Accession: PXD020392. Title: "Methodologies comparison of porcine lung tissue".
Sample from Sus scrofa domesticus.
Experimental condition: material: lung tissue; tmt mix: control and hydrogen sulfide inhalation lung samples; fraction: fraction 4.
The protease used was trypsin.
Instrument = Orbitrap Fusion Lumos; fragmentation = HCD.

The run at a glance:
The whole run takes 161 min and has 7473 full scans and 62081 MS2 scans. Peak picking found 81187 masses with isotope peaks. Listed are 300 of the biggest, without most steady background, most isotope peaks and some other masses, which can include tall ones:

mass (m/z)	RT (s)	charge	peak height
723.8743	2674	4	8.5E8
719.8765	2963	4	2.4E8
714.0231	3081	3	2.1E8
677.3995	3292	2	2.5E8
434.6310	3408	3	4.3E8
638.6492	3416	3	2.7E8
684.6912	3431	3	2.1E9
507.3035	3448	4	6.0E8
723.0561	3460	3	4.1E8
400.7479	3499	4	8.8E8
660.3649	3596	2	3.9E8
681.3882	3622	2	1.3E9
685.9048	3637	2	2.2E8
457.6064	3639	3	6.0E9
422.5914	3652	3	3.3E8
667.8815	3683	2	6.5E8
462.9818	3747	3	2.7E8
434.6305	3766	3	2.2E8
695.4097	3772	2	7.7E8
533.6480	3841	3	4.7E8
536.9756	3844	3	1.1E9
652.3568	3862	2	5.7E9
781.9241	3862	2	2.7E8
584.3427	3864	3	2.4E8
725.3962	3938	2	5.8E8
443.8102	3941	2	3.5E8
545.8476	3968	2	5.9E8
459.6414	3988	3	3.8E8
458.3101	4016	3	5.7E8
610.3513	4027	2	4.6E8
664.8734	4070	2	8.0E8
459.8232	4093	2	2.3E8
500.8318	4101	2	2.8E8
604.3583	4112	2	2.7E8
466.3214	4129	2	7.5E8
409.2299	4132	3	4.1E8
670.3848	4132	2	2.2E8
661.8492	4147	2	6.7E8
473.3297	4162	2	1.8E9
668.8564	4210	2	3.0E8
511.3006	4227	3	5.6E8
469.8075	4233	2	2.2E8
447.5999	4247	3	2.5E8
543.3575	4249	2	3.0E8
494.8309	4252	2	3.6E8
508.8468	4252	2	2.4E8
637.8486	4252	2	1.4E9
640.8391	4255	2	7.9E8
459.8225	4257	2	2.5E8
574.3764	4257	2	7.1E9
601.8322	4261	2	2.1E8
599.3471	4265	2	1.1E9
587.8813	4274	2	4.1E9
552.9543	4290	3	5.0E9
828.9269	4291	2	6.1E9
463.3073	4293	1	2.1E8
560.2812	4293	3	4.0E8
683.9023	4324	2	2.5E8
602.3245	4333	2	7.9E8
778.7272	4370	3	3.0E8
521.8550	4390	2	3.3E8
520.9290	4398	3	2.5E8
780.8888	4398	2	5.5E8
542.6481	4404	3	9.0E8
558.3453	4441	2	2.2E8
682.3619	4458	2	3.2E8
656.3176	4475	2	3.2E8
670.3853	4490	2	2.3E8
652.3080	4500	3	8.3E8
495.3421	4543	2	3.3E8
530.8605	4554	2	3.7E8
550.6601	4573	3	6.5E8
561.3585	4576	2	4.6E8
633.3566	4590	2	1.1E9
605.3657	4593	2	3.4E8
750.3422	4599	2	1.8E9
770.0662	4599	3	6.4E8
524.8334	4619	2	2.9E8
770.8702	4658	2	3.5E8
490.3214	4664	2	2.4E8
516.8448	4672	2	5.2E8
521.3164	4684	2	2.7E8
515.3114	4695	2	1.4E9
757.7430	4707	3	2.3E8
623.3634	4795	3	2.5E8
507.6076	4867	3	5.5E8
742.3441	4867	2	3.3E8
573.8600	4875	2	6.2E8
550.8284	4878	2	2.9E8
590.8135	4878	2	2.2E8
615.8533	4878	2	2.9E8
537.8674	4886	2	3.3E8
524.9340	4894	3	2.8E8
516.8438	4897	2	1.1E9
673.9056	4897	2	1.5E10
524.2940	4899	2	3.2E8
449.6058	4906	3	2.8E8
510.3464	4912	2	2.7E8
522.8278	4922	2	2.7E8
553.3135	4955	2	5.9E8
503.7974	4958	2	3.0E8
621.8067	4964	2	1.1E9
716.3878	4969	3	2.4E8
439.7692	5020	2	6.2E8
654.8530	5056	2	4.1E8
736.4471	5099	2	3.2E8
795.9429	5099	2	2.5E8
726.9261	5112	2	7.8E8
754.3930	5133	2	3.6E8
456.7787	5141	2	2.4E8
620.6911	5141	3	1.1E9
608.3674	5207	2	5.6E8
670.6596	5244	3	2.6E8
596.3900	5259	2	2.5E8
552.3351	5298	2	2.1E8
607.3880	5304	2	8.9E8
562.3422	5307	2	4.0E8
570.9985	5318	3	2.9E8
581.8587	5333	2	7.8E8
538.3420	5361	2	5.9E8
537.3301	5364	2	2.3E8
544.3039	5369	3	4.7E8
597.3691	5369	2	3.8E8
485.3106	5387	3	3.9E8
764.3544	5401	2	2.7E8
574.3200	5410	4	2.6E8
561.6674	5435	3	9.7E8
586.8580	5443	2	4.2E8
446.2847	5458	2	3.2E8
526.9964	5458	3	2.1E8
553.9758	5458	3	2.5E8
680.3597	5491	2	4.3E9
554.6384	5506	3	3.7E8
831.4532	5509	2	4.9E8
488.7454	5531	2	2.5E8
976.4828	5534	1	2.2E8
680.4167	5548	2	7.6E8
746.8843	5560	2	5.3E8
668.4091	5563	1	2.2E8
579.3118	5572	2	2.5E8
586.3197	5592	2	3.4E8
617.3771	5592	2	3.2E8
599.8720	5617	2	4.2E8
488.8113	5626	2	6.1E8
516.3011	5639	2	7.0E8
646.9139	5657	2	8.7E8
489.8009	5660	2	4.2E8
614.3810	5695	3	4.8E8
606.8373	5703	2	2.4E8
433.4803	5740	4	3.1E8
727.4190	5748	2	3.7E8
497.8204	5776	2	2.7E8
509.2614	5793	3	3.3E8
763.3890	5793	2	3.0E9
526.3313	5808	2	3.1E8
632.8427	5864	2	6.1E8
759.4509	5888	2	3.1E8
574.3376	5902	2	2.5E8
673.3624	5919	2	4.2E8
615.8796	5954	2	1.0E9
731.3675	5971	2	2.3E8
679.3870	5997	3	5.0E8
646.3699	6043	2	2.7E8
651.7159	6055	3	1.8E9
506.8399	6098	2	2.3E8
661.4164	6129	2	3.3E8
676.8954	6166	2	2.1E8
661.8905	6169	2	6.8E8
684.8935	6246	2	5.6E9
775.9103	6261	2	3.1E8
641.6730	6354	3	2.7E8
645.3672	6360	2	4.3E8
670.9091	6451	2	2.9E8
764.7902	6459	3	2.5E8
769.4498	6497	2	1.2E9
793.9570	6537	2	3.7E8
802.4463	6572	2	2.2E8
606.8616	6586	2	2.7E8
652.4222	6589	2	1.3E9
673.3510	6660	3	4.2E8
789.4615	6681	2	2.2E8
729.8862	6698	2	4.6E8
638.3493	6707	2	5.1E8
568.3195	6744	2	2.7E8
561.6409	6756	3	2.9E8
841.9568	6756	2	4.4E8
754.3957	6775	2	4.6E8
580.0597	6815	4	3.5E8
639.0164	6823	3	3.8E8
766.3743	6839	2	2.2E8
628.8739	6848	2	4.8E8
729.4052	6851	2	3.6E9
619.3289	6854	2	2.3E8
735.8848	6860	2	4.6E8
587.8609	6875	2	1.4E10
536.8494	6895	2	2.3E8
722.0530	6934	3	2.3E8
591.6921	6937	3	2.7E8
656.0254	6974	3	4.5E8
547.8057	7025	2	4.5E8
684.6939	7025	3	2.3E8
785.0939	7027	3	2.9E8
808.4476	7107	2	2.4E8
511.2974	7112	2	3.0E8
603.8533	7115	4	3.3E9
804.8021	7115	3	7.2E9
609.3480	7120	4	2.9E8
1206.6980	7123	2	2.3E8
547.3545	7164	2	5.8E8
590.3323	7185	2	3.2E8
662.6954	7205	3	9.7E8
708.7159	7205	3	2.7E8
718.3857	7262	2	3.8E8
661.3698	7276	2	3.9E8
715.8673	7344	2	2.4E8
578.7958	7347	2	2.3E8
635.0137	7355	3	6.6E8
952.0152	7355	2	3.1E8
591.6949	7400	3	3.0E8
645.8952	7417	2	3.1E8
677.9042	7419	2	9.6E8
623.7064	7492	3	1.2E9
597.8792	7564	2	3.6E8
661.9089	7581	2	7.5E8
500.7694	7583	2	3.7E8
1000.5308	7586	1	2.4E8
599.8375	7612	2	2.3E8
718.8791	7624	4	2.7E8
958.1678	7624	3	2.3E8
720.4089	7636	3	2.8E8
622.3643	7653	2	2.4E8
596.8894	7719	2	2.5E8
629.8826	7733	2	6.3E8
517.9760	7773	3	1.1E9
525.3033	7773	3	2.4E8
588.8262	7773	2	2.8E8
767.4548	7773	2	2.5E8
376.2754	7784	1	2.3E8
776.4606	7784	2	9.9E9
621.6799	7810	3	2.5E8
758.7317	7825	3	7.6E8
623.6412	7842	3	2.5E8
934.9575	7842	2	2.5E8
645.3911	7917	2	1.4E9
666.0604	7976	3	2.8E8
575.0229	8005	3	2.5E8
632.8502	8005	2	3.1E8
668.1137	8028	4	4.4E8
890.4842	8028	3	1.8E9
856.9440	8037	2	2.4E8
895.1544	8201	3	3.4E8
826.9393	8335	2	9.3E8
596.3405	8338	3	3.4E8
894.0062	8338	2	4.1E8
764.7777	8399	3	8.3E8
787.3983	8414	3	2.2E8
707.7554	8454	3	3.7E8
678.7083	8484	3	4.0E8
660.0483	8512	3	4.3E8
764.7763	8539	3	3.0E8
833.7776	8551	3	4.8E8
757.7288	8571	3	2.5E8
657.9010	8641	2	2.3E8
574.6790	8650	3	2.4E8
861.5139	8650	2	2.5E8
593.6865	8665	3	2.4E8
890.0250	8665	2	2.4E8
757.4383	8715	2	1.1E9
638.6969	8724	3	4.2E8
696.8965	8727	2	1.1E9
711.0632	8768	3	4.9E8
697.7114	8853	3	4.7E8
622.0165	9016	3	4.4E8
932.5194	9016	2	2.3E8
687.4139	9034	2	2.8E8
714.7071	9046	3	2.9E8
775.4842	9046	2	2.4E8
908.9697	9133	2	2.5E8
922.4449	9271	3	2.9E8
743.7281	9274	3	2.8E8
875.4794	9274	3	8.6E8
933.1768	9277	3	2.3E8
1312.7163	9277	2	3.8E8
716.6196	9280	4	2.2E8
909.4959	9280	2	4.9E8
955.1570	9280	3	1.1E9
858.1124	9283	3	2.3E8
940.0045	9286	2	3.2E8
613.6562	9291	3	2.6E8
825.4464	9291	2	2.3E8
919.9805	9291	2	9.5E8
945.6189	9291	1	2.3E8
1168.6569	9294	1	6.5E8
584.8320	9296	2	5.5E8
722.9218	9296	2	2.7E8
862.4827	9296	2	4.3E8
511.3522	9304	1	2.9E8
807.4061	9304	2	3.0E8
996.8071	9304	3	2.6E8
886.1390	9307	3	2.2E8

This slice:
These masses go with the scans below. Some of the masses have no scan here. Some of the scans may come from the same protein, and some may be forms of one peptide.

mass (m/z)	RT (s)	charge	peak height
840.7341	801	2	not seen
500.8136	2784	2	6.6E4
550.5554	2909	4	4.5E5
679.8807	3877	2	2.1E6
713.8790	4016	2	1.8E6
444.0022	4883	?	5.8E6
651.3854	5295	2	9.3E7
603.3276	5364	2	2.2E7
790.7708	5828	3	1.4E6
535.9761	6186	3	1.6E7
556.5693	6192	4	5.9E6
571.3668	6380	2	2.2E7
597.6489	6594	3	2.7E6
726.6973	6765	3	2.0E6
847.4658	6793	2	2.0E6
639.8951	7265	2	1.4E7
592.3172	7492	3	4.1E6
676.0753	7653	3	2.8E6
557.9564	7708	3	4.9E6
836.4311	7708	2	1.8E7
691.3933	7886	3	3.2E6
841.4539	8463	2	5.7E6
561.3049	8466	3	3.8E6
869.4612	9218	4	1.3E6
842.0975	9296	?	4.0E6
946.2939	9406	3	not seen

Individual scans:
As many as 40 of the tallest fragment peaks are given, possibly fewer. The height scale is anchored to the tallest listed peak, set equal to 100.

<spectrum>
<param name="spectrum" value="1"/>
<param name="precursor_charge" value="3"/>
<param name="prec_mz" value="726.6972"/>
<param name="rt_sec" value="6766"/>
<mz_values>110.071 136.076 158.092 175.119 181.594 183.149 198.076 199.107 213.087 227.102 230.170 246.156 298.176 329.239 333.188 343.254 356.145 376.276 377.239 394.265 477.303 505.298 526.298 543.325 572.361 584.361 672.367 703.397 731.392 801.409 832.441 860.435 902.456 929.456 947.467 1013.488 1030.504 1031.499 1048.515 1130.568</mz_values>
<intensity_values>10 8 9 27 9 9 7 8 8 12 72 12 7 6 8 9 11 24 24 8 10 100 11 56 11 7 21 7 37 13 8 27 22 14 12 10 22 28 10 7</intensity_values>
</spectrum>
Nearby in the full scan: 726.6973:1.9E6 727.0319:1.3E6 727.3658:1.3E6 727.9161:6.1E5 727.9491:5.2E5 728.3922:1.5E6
Annotation:
- 175.119: y1
- 246.156: y2
- 333.188: y3
- 543.325: y5
- 672.367: y6
- 801.409: y7
- 902.456: y8
- 1031.499: y9
- 1130.568: y10
- 377.239: b1
- 505.298: b2
- 731.392: b4
- 860.435: b5
- 947.467: b6
- 1048.515: b7
- 158.092: y1-NH3
- 526.298: y5-NH3
- 1013.488: y9-H2O
- 929.456: b6-H2O
- 1030.504: b7-H2O
- 477.303: a2
- 703.397: a4
- 832.441: a5
- 199.107: int. PE-CO
- 227.102: int. PE
- 298.176: int. PLS
- 356.145: int. PEE
- 230.170: intact tag
Suggested sequence: [TMT6plex]-FQPEESTVETEEPLSAR (prob. 0.99)

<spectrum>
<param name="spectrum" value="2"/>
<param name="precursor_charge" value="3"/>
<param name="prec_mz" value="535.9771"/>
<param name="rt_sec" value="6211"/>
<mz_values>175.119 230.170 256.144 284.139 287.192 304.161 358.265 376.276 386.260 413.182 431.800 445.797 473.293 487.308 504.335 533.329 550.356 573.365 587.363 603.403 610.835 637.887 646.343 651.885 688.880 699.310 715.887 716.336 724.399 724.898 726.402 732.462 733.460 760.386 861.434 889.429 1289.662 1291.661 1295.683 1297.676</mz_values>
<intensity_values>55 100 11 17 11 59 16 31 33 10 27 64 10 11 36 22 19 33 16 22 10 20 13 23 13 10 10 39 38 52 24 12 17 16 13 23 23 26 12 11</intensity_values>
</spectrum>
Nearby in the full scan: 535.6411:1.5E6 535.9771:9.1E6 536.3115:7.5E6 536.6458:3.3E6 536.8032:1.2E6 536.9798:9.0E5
Annotation:
- 175.119: y1
- 304.161: y2
- 716.336: y5
- 610.835: y7^2+
- 287.192: b1
- 386.260: b2
- 533.329: b3
- 445.797: b4^2+
- 587.363: b6^2+
- 651.885: b7^2+
- 699.310: y5-NH3
- 358.265: a2
- 413.182: int. PWE
- 230.170: intact tag
Suggested sequence: [TMT6plex]-GVFK[TMT6plex]PWEER (prob. 0.99)

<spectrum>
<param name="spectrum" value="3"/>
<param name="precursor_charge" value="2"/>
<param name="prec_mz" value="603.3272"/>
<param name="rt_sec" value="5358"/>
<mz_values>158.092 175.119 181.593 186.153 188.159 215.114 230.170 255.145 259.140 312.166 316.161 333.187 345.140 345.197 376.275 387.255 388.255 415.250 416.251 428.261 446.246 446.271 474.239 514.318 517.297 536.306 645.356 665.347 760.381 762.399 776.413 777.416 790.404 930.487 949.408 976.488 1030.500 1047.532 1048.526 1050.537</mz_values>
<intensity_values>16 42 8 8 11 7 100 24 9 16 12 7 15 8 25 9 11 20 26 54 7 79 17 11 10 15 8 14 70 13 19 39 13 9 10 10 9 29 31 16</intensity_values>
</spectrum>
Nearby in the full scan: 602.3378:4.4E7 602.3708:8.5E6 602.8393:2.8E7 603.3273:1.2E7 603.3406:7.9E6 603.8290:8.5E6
Annotation:
- 175.119: y1
- 333.187: y3
- 446.271: y4
- 790.404: y7
- 416.251: b1
- 517.297: b2
- 645.356: b3
- 760.381: b4
- 930.487: b6
- 158.092: y1-NH3
- 259.140: y2-NH3
- 316.161: y3-NH3
- 428.261: y4-H2O
- 388.255: a1
- 345.140: int. TQD
- 230.170: intact tag
Suggested sequence: [TMT6plex]-WTQDLGTR (prob. 0.99)

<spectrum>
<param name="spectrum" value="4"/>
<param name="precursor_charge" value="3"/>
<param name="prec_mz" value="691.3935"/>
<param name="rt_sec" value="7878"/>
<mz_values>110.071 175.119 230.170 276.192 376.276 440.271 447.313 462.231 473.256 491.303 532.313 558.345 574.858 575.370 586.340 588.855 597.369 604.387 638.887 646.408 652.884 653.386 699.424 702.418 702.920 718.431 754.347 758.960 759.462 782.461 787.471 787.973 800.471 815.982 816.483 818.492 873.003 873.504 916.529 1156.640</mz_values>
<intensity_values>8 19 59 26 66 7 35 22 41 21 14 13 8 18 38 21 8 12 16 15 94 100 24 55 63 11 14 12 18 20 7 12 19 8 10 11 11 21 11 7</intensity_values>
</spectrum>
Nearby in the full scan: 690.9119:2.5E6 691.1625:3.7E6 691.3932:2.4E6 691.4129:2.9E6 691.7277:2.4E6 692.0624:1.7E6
Annotation:
- 376.276: y1
- 491.303: y2
- 604.387: y3
- 718.431: y4
- 916.529: y6
- 473.256: b2
- 586.340: b3
- 699.424: b4
- 800.471: b5
- 1156.640: b8
- 782.461: b5-H2O
- 558.345: a3
- 230.170: intact tag
Suggested sequence: [TMT6plex]-QDIITLQDPTNLDK[TMT6plex] (prob. 0.99)

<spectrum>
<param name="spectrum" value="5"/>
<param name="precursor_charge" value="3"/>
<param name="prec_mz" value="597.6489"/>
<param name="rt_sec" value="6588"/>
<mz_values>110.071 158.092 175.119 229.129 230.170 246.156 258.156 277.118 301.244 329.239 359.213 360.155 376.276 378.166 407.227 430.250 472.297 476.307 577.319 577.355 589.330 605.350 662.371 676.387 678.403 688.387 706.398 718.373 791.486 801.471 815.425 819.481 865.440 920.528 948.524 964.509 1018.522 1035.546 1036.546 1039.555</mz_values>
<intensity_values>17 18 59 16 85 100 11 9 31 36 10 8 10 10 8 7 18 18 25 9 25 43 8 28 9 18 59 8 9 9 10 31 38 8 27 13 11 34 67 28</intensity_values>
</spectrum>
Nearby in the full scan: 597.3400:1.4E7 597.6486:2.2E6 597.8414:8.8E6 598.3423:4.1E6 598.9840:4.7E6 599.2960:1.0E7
Annotation:
- 175.119: y1
- 359.213: b1
- 430.250: b2
- 577.319: b3
- 676.387: b4
- 407.227: b5^2+
- 158.092: y1-NH3
- 258.156: y2-CH4SO
- 815.425: y7-CH4SO
- 110.071: Imm-H
- 230.170: intact tag
Suggested sequence: [TMT6plex]-EAFVHVVTLEDM[Oxidation]R (prob. 0.99)
Probably mixed in: [TMT6plex]-VFETLEAR (2+, m/z 597.34): y2 246.156, b2 476.307, y5 589.330, b3 605.350, b4 706.398, y6 718.373, b5 819.481, y7 865.440, b6 948.524

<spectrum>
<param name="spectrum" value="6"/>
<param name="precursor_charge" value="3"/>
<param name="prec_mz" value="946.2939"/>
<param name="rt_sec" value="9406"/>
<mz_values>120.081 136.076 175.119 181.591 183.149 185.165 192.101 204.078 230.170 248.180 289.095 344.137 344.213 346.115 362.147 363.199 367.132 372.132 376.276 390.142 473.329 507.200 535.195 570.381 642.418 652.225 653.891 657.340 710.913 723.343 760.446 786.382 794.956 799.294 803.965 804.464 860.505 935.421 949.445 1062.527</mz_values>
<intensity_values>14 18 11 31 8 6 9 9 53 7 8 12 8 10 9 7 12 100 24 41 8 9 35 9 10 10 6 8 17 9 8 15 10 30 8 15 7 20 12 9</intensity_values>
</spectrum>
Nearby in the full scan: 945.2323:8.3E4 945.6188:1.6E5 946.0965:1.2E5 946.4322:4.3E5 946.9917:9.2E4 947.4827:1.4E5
Annotation: -
Suggested sequence: unidentified

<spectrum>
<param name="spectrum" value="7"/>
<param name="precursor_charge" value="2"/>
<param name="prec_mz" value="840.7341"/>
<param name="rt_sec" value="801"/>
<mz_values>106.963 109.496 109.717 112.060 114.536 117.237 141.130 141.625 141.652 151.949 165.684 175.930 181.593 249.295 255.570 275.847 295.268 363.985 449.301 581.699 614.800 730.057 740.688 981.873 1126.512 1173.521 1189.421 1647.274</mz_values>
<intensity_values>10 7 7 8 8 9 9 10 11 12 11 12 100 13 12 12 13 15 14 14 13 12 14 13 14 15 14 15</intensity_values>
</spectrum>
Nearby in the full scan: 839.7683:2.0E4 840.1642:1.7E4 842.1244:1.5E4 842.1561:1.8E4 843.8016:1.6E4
Annotation: -
Suggested sequence: no reliable match

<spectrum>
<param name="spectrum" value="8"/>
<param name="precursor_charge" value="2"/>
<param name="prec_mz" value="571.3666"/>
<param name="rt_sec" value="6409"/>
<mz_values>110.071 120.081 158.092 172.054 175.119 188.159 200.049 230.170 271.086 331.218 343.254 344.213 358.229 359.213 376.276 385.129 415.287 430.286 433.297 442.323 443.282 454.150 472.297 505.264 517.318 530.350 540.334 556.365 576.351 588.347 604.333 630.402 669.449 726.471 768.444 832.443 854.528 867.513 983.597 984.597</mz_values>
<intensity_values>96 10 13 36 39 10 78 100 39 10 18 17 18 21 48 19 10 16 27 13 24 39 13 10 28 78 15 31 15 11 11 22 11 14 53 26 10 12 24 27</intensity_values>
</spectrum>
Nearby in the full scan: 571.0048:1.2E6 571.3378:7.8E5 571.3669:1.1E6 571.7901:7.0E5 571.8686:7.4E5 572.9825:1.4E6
Annotation:
- 175.119: y1
- 344.213: b1
- 443.282: b2
- 556.365: b3
- 669.449: b4
- 726.471: b5
- 854.528: b6
- 158.092: y1-NH3
- 415.287: a2
- 230.170: intact tag
Suggested sequence: [TMT6plex]-NVLLGQLR (prob. 0.90)

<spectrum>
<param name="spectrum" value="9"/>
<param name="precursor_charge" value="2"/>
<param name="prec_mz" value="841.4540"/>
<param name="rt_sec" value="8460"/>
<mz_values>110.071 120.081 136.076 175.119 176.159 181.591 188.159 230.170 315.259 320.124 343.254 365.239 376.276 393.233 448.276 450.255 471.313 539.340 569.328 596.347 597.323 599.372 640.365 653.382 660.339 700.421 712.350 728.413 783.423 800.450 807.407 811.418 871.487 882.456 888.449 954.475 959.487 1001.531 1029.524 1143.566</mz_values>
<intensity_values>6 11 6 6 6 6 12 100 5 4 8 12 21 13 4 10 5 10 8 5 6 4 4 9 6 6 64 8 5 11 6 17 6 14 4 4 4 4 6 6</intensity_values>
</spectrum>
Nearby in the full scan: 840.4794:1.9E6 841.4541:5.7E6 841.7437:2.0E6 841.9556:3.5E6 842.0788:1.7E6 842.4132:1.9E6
Annotation:
- 376.276: y1
- 539.340: y2
- 653.382: y3
- 800.450: y4
- 871.487: y5
- 393.233: b1
- 450.255: b2
- 597.323: b3
- 712.350: b4
- 811.418: b5
- 882.456: b6
- 1029.524: b7
- 1143.566: b8
- 783.423: y4-NH3
- 365.239: a1
- 569.328: a3
- 1001.531: a7
- 320.124: int. GFD
- 120.081: Imm-F
- 136.076: Imm-Y
- 230.170: intact tag
Suggested sequence: [TMT6plex]-YGFDVAFNYK[TMT6plex] (prob. 0.99)

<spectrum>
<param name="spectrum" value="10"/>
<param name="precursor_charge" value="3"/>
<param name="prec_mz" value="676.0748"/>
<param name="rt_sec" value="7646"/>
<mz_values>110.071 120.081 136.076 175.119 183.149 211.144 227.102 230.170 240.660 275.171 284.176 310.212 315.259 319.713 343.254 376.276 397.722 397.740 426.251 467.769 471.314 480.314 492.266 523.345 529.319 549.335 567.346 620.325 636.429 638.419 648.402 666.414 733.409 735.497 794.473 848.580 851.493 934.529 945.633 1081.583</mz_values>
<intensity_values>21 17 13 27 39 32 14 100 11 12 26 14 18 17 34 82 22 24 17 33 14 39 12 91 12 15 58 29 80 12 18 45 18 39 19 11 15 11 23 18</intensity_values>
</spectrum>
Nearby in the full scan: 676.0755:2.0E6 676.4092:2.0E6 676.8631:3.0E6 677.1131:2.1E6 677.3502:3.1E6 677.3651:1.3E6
Annotation:
- 376.276: y1
- 523.345: y2
- 636.429: y3
- 735.497: y4
- 848.580: y5
- 945.633: y6
- 343.254: b1
- 480.314: b2
- 240.660: b2^2+
- 567.346: b3
- 284.176: b3^2+
- 666.414: b4
- 794.473: b5
- 397.740: b5^2+
- 851.493: b6
- 426.251: b6^2+
- 1081.583: b8
- 549.335: b3-H2O
- 275.171: b3-H2O^2+
- 648.402: b4-H2O
- 934.529: b7-H2O
- 467.769: b7-H2O^2+
- 315.259: a1
- 638.419: a4
- 183.149: int. PL-CO
- 211.144: int. PL
- 227.102: int. EP
- 310.212: int. PLV
- 110.071: Imm-H
- 120.081: Imm-F
- 230.170: intact tag
Suggested sequence: [TMT6plex]-IHSVQGTEPLVLFK[TMT6plex] (prob. 0.99)

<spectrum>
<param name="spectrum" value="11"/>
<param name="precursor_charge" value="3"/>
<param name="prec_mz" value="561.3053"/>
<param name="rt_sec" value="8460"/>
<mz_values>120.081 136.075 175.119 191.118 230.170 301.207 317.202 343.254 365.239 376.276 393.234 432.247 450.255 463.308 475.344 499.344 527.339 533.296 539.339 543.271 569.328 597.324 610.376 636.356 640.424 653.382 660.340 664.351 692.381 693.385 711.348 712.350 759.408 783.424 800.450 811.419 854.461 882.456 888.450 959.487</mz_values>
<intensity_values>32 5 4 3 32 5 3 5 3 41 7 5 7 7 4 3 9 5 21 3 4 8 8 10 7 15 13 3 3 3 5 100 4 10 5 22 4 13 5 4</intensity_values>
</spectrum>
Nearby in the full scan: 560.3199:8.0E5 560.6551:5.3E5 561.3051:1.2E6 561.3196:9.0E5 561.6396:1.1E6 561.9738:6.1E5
Same neutral mass as scan 9, in a different charge state and at about the same time. Recurring here: scan 9's b3, b4, b5, b6, y1, y2, y3 and y4.
Annotation:
- 376.276: y1
- 539.339: y2
- 653.382: y3
- 800.450: y4
- 393.234: b1
- 450.255: b2
- 597.324: b3
- 712.350: b4
- 811.419: b5
- 882.456: b6
- 636.356: y3-NH3
- 783.424: y4-NH3
- 854.461: y5-NH3
- 432.247: b2-H2O
- 365.239: a1
- 569.328: a3
- 120.081: Imm-F
- 136.075: Imm-Y
- 230.170: intact tag
Suggested sequence: [TMT6plex]-YGFDVAFNYK[TMT6plex] (prob. 0.99)

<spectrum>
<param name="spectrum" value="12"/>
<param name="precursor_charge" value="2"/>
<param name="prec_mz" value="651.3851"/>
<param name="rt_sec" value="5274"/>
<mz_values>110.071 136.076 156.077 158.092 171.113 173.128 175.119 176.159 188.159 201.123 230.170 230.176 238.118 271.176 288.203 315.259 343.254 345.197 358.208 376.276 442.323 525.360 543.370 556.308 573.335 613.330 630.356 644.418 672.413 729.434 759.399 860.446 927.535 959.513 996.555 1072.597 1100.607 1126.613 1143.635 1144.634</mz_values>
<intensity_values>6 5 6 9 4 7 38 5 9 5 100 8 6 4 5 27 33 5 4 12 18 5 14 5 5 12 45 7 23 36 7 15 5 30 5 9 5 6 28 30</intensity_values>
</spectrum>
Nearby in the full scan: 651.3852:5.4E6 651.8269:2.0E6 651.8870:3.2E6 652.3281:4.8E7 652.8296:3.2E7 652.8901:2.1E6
Annotation:
- 175.119: y1
- 288.203: y2
- 573.335: y5
- 630.356: y6
- 759.399: y7
- 860.446: y8
- 959.513: y9
- 343.254: b1
- 442.323: b2
- 543.370: b3
- 672.413: b4
- 729.434: b5
- 927.535: b7
- 158.092: y1-NH3
- 271.176: y2-NH3
- 358.208: y3-NH3
- 556.308: y5-NH3
- 613.330: y6-NH3
- 525.360: b3-H2O
- 996.555: b8-H2O
- 315.259: a1
- 644.418: a4
- 173.128: int. VT-CO
- 201.123: int. VT
- 230.170: intact tag
Suggested sequence: [TMT6plex]-IVTEGPTSLR (prob. 0.99)

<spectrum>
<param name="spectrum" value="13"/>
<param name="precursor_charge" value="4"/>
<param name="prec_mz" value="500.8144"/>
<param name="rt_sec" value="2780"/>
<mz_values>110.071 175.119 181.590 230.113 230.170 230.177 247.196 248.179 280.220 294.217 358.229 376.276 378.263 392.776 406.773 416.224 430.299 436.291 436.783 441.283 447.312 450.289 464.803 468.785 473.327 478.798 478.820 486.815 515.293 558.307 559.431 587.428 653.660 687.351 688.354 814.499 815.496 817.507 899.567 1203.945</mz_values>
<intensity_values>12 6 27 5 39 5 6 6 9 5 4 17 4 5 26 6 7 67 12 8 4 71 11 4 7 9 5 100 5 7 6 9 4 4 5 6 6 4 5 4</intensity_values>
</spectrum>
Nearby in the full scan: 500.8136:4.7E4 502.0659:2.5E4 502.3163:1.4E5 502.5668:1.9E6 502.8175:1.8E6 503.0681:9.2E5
Annotation: -
Suggested sequence: unidentified

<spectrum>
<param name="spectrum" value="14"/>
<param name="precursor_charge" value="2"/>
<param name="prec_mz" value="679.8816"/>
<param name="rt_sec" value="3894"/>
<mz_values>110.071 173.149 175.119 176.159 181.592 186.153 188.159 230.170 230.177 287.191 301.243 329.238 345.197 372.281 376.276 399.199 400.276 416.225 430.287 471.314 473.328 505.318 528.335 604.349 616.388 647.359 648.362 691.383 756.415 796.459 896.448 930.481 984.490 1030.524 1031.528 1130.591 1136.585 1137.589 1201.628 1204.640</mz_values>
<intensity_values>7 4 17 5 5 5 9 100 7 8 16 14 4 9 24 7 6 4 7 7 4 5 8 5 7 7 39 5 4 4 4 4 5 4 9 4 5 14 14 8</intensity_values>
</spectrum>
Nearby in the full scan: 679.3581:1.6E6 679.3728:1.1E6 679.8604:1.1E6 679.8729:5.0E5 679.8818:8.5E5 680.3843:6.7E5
Annotation:
- 376.276: y1
- 505.318: y2
- 1030.524: y7
- 329.238: b1
- 430.287: b2
- 604.349: b4
- 691.383: b5
- 301.243: a1
- 230.170: intact tag
Suggested sequence: [TMT6plex]-VTSSSYEK[TMT6plex] (prob. 0.99)

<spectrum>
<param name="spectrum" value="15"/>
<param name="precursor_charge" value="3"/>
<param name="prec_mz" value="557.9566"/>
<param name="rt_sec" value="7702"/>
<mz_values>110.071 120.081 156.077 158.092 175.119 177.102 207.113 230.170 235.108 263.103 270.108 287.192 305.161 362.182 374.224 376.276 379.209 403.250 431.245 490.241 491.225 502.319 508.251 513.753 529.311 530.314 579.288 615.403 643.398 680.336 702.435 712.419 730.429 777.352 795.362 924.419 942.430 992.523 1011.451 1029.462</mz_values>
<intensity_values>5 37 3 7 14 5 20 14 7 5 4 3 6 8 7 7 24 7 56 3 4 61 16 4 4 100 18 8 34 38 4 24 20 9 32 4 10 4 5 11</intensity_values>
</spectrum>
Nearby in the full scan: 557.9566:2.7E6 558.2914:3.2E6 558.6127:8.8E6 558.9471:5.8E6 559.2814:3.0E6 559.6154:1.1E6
Annotation:
- 175.119: y1
- 379.209: y3
- 508.251: y4
- 579.288: y5
- 680.336: y6
- 795.362: y7
- 942.430: y8
- 1029.462: y9
- 287.192: b1
- 374.224: b2
- 431.245: b3
- 530.314: b4
- 643.398: b5
- 730.429: b6
- 992.523: b8
- 158.092: y1-NH3
- 305.161: y2-NH3
- 362.182: y3-NH3
- 490.241: y4-H2O
- 491.225: y4-NH3
- 777.352: y7-H2O
- 924.419: y8-H2O
- 1011.451: y9-H2O
- 712.419: b6-H2O
- 403.250: a3
- 502.319: a4
- 615.403: a5
- 702.435: a6
- 207.113: int. SF-CO
- 235.108: int. SF
- 263.103: int. FD
- 120.081: Imm-F
- 230.170: intact tag
Suggested sequence: [TMT6plex]-GSGVLSFDTAEGFR (prob. 0.99)

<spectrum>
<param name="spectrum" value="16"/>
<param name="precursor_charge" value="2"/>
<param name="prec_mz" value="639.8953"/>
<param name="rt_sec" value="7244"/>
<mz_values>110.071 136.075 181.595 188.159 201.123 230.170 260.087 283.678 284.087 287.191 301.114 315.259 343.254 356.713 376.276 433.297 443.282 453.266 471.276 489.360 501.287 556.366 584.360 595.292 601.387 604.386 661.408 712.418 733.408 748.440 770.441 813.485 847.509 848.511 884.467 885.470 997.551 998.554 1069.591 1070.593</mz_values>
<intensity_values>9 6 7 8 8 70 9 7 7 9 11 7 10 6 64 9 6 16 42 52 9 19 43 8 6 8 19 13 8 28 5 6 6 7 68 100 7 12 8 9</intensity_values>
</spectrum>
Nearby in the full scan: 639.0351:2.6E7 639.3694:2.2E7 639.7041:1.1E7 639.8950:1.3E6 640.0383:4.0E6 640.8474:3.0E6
Annotation:
- 376.276: y1
- 433.297: y2
- 343.254: b1
- 733.408: b4
- 315.259: a1
- 230.170: intact tag
Suggested sequence: [TMT6plex]-LFENIGK[TMT6plex] (prob. 0.75)
Probably mixed in: [TMT6plex]-GPSLQGDLAVSGDIK[TMT6plex] (3+, m/z 639.03): b3 471.276, y2 489.360, b4 584.360, y3 604.386, y4 661.408, b5 712.418, y5 748.440, y6 847.509, b7 884.467, b8 997.551

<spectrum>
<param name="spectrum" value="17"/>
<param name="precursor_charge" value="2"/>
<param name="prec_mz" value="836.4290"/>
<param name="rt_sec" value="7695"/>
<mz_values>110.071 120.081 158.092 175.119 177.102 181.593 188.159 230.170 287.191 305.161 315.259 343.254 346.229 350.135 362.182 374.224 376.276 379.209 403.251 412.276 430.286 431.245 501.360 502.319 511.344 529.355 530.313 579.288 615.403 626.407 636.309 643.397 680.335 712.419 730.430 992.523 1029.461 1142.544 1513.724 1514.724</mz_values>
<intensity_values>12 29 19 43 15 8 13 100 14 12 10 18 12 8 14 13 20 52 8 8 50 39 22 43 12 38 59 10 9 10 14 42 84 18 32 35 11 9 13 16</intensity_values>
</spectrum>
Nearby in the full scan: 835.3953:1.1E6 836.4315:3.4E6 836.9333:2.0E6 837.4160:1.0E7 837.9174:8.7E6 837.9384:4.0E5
Same neutral mass as scan 15, in a different charge state and at about the same time. Recurring here: scan 15's b5, b6, b8, y1, y3, y5, y6 and y9.
Annotation:
- 175.119: y1
- 379.209: y3
- 579.288: y5
- 680.335: y6
- 1029.461: y9
- 1142.544: y10
- 287.191: b1
- 374.224: b2
- 431.245: b3
- 530.313: b4
- 643.397: b5
- 730.430: b6
- 992.523: b8
- 158.092: y1-NH3
- 305.161: y2-NH3
- 362.182: y3-NH3
- 712.419: b6-H2O
- 346.229: a2
- 403.251: a3
- 502.319: a4
- 615.403: a5
- 350.135: int. SFD
- 120.081: Imm-F
- 230.170: intact tag
Suggested sequence: [TMT6plex]-GSGVLSFDTAEGFR (prob. 0.99)

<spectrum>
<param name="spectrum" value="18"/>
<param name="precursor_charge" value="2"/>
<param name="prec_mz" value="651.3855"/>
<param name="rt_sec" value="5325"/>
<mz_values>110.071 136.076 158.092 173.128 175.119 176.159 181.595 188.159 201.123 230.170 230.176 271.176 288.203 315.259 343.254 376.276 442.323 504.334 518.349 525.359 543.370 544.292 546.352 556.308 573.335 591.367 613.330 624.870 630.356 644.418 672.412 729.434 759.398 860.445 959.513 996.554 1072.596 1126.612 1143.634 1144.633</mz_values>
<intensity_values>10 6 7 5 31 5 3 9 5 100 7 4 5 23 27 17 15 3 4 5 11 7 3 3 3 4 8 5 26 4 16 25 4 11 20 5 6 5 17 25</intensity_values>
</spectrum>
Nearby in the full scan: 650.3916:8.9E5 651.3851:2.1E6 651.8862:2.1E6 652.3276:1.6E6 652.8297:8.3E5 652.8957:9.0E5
Same precursor as scan 12. Shared peaks include scan 12's b5, y1, y2, y5, y6, y7, y8 and y9.
Annotation:
- 175.119: y1
- 288.203: y2
- 573.335: y5
- 630.356: y6
- 759.398: y7
- 860.445: y8
- 959.513: y9
- 343.254: b1
- 442.323: b2
- 543.370: b3
- 672.412: b4
- 729.434: b5
- 158.092: y1-NH3
- 271.176: y2-NH3
- 556.308: y5-NH3
- 613.330: y6-NH3
- 525.359: b3-H2O
- 996.554: b8-H2O
- 315.259: a1
- 644.418: a4
- 173.128: int. VT-CO
- 201.123: int. VT
- 230.170: intact tag
Suggested sequence: [TMT6plex]-IVTEGPTSLR (prob. 0.99)

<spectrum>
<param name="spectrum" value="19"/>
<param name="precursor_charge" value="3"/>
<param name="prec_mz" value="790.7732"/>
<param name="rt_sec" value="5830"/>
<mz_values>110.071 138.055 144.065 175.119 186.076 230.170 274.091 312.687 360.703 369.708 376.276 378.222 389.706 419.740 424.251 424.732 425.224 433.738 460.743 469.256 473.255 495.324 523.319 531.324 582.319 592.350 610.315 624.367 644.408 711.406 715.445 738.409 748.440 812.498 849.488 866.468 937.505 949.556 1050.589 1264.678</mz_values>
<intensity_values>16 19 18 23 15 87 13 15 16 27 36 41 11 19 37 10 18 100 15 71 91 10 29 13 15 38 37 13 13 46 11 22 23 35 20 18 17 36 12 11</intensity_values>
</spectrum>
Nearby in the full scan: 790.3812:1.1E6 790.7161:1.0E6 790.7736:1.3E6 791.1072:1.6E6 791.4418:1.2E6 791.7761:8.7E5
Annotation:
- 376.276: y1
- 592.350: y3
- 748.440: y5
- 849.488: y6
- 424.251: b2
- 523.319: b3
- 624.367: b4
- 312.687: b4^2+
- 738.409: b5
- 369.708: b5^2+
- 866.468: b6
- 433.738: b6^2+
- 937.505: b7
- 469.256: b7^2+
- 1050.589: b8
- 360.703: b5-H2O^2+
- 424.732: b6-H2O^2+
- 425.224: b6-NH3^2+
- 460.743: b7-NH3^2+
- 495.324: a3
- 110.071: Imm-H
- 230.170: intact tag
Suggested sequence: [TMT6plex]-GHVTNQALVGSDITGVSEK[TMT6plex] (prob. 0.99)

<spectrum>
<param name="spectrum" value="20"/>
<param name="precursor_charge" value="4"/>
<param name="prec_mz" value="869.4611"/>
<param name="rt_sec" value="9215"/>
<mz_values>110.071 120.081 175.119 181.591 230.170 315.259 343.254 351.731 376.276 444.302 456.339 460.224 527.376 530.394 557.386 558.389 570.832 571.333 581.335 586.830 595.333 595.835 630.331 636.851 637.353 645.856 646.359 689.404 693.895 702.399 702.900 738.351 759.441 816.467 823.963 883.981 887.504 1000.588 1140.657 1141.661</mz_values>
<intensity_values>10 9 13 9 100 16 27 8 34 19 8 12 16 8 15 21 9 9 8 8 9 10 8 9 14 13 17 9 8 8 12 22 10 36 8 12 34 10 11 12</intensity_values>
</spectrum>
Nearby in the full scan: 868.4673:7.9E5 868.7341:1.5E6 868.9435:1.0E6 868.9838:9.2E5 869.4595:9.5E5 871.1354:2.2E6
Annotation:
- 175.119: y1
- 343.254: b1
- 456.339: b2
- 527.376: b3
- 816.467: b6
- 887.504: b7
- 1000.588: b8
- 315.259: a1
- 110.071: Imm-H
- 230.170: intact tag
Suggested sequence: [TMT6plex]-LLASSDALAQISEDK[TMT6plex]PYAELWM[Oxidation]GTHPR as its M+1 isotope (prob. 0.70); [TMT6plex]-LLASSDALAQISEDK[TMT6plex]PYAELWMGTHP[Oxidation]R as its M+1 isotope (prob. 0.10); [TMT6plex]-LLASSDALAQISEDK[TMT6plex]P[Oxidation]YAELWMGTHPR as its M+1 isotope (prob. 0.10)

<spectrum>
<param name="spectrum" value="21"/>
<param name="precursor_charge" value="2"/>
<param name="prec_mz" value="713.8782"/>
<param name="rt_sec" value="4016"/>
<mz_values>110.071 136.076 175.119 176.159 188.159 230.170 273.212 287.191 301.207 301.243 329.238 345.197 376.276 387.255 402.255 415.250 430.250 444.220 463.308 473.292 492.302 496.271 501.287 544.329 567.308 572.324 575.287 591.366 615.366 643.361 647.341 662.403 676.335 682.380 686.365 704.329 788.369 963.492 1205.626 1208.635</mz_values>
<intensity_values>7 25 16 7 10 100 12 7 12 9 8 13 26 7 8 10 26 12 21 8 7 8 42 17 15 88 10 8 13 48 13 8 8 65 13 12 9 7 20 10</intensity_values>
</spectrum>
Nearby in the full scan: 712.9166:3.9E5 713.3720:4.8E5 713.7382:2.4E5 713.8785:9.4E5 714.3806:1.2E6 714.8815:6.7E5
Annotation:
- 376.276: y1
- 463.308: y2
- 345.197: b1
- 575.287: b3
- 704.329: b4
- 963.492: y6-H2O
- 676.335: a4
- 230.170: intact tag
Suggested sequence: [TMT6plex]-DTEEM[Oxidation]LSK[TMT6plex] (prob. 0.85)

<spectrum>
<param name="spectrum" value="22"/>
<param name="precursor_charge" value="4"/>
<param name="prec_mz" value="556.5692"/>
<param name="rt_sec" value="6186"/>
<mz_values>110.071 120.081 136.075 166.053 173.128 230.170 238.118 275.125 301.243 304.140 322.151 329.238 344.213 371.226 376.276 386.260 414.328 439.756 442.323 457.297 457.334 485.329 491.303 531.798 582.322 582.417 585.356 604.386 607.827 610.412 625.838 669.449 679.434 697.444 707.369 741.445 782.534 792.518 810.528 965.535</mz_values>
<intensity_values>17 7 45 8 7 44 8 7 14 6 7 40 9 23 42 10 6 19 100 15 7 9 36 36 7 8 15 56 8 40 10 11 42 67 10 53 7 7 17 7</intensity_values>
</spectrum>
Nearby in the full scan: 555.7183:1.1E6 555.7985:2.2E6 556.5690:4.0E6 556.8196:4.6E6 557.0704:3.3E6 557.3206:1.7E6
Annotation:
- 376.276: y1
- 491.303: y2
- 604.386: y3
- 741.445: y4
- 371.226: y4^2+
- 439.756: y5^2+
- 965.535: y6
- 531.798: y7^2+
- 582.322: y8^2+
- 625.838: y9^2+
- 707.369: y10^2+
- 329.238: b1
- 442.323: b2
- 610.412: b4
- 697.444: b5
- 810.528: b6
- 679.434: b5-H2O
- 792.518: b6-H2O
- 301.243: a1
- 414.328: a2
- 582.417: a4
- 669.449: a5
- 782.534: a6
- 275.125: int. HH
- 304.140: int. PSH-H2O
- 322.151: int. PSH
- 110.071: Imm-H
- 136.075: Imm-Y
- 230.170: intact tag
Suggested sequence: [TMT6plex]-VLPASLYSTPSHHLDK[TMT6plex] (prob. 0.99)

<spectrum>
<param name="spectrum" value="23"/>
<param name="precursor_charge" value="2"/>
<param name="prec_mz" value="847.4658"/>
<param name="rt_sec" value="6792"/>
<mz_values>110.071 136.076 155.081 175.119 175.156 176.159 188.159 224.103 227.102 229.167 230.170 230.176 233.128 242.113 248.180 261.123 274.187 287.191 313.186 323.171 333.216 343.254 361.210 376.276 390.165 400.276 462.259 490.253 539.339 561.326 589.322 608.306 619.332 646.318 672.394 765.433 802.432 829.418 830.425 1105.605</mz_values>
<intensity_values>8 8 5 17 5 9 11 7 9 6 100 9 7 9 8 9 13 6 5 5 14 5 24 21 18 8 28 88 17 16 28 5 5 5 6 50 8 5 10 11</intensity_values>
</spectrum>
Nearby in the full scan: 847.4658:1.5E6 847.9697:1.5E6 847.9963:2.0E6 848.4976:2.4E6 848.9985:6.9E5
Annotation:
- 376.276: y1
- 539.339: y2
- 765.433: y4
- 1105.605: y8
- 361.210: b1
- 490.253: b2
- 589.322: b3
- 830.425: b6
- 333.216: a1
- 462.259: a2
- 561.326: a3
- 802.432: a6
- 155.081: int. PG
- 224.103: int. PGS-H2O
- 227.102: int. PE
- 242.113: int. PGS
- 390.165: int. PEY
- 136.076: Imm-Y
- 230.170: intact tag
Suggested sequence: [TMT6plex]-MEVPGSVPEYK[TMT6plex] (prob. 0.99)

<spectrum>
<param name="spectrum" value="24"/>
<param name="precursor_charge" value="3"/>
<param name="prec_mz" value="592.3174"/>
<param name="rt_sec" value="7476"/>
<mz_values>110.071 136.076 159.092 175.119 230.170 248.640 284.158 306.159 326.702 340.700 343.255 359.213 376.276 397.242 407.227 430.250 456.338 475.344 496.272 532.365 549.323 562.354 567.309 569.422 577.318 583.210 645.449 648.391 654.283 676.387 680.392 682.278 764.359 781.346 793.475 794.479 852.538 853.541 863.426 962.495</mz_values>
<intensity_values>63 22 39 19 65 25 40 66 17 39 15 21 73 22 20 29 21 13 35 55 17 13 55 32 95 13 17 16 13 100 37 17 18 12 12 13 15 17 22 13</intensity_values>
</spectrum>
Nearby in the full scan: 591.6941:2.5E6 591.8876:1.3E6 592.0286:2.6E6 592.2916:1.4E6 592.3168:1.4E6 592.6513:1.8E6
Relative to scan 5, this peptide measures about 15.99 Da lighter. Shared peaks include that scan's b1, b2, b3, b4, b5^2+ and y1.
Annotation:
- 175.119: y1
- 306.159: y2
- 764.359: y6
- 863.426: y7
- 962.495: y8
- 359.213: b1
- 430.250: b2
- 577.318: b3
- 676.387: b4
- 407.227: b5^2+
- 549.323: a3
- 648.391: a4
- 110.071: Imm-H
- 230.170: intact tag
Suggested sequence: [TMT6plex]-EAFVHVVTLEDMR (prob. 0.99)
Probably mixed in: [TMT6plex]-EHALLAYTLGVK[TMT6plex] (3+, m/z 591.69): y1 376.276, y2 475.344, b2 496.272, y3 532.365, b3 567.309, y4 645.449, b4 680.392, b5 793.475

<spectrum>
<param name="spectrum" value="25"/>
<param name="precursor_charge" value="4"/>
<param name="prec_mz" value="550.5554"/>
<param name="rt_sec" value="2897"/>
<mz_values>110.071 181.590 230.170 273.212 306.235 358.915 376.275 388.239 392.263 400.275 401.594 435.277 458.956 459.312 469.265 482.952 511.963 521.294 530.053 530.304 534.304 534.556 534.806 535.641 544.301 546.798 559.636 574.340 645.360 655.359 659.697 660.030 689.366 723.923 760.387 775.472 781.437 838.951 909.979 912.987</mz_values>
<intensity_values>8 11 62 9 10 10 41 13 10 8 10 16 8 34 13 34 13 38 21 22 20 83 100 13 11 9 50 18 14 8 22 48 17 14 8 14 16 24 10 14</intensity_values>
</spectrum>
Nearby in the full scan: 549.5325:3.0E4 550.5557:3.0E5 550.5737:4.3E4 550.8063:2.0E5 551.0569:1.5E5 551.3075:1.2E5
Annotation:
- 376.275: y1
- 401.594: b4^3+
- 723.923: b6^2+
- 482.952: b6^3+
- 781.437: b7^2+
- 521.294: b7^3+
- 838.951: b8^2+
- 559.636: b8^3+
- 459.312: y2-CH4SO
- 574.340: y3-CH4SO
- 689.366: y4-CH4SO
- 534.556: precursor-CH4SO^4+
- 230.170: intact tag
- 534.806: precursor-CH4SO^4+ 13C
Suggested sequence: [TMT6plex]-K[TMT6plex]K[TMT6plex]EEEDDDM[Oxidation]K[TMT6plex] (prob. 0.95)

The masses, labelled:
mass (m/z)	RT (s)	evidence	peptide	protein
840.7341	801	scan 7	not assigned	-
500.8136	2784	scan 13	not assigned	-
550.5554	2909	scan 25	[TMT6plex]-K[TMT6plex]K[TMT6plex]EEEDDDM[Oxidation]K[TMT6plex]	CHMP4B
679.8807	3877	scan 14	[TMT6plex]-VTSSSYEK[TMT6plex]	GUSB
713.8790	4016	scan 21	[TMT6plex]-DTEEM[Oxidation]LSK[TMT6plex]	CHMP4B
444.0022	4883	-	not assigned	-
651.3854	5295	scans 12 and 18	[TMT6plex]-IVTEGPTSLR	Delta(14)-sterol reductase LBR (A0A8D1YCS2)
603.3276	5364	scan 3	[TMT6plex]-WTQDLGTR	GUSB
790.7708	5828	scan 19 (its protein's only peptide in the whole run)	[TMT6plex]-GHVTNQALVGSDITGVSEK[TMT6plex]	Interferon-induced protein 44 (A0A8D0ULG1) (rests on one peptide)
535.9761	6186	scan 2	[TMT6plex]-GVFK[TMT6plex]PWEER	PITHD1
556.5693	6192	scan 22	[TMT6plex]-VLPASLYSTPSHHLDK[TMT6plex]	2'-5' oligoadenylate synthase (A0A8D1ESF6)
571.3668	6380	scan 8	[TMT6plex]-NVLLGQLR	2'-5' oligoadenylate synthase (A0A8D1ESF6)
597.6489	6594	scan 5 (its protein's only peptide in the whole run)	[TMT6plex]-EAFVHVVTLEDM[Oxidation]R	RBM12 (rests on one peptide)
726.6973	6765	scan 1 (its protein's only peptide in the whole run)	[TMT6plex]-FQPEESTVETEEPLSAR	GRAMD4 (rests on one peptide)
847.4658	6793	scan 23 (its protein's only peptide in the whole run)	[TMT6plex]-MEVPGSVPEYK[TMT6plex]	Mannose-6-phosphate isomerase (A0A8D0U8G3) (rests on one peptide)
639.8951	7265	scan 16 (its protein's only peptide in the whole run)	[TMT6plex]-LFENIGK[TMT6plex] (uncertain)	STK11, if the peptide is right (rests on one peptide)
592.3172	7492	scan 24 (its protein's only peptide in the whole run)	[TMT6plex]-EAFVHVVTLEDMR	RBM12 (rests on one peptide)
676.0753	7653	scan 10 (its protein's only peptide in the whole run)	[TMT6plex]-IHSVQGTEPLVLFK[TMT6plex]	PITPNC1 (rests on one peptide)
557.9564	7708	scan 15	[TMT6plex]-GSGVLSFDTAEGFR	2'-5' oligoadenylate synthase (A0A8D1ESF6)
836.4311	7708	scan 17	[TMT6plex]-GSGVLSFDTAEGFR	2'-5' oligoadenylate synthase (A0A8D1ESF6)
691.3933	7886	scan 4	[TMT6plex]-QDIITLQDPTNLDK[TMT6plex]	PPIL2
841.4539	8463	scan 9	[TMT6plex]-YGFDVAFNYK[TMT6plex]	PTGR1
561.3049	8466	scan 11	[TMT6plex]-YGFDVAFNYK[TMT6plex]	PTGR1
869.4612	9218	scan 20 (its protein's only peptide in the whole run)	[TMT6plex]-LLASSDALAQISEDK[TMT6plex]PYAELWM[Oxidation]GTHPR as its M+1 isotope (site uncertain)	Mannose-6-phosphate isomerase (A0A8D0U8G3) (rests on one peptide)
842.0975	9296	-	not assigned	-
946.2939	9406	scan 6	not assigned	-

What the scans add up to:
- Scans 3 and 14: 2 peptides of Beta-glucuronidase (GUSB, Q4FAT7). These scans cover residues 112-119 and 482-489 of its 652 residues.
- Scans 8, 15, 17 and 22: 3 peptides of 2'-5' oligoadenylate synthase (A0A8D1ESF6). These scans cover residues 279-286, 333-348 and 576-589 of its 713 residues.
- Scans 20 and 23: 2 peptides of Mannose-6-phosphate isomerase (A0A8D0U8G3). These scans cover residues 147-173 and 467-477 of its 540 residues.
- Scans 21 and 25: 2 peptides of Charged multivesicular body protein 4B (CHMP4B, A0A8D1RU63). These scans cover residues 31-38 and 206-215 of its 224 residues.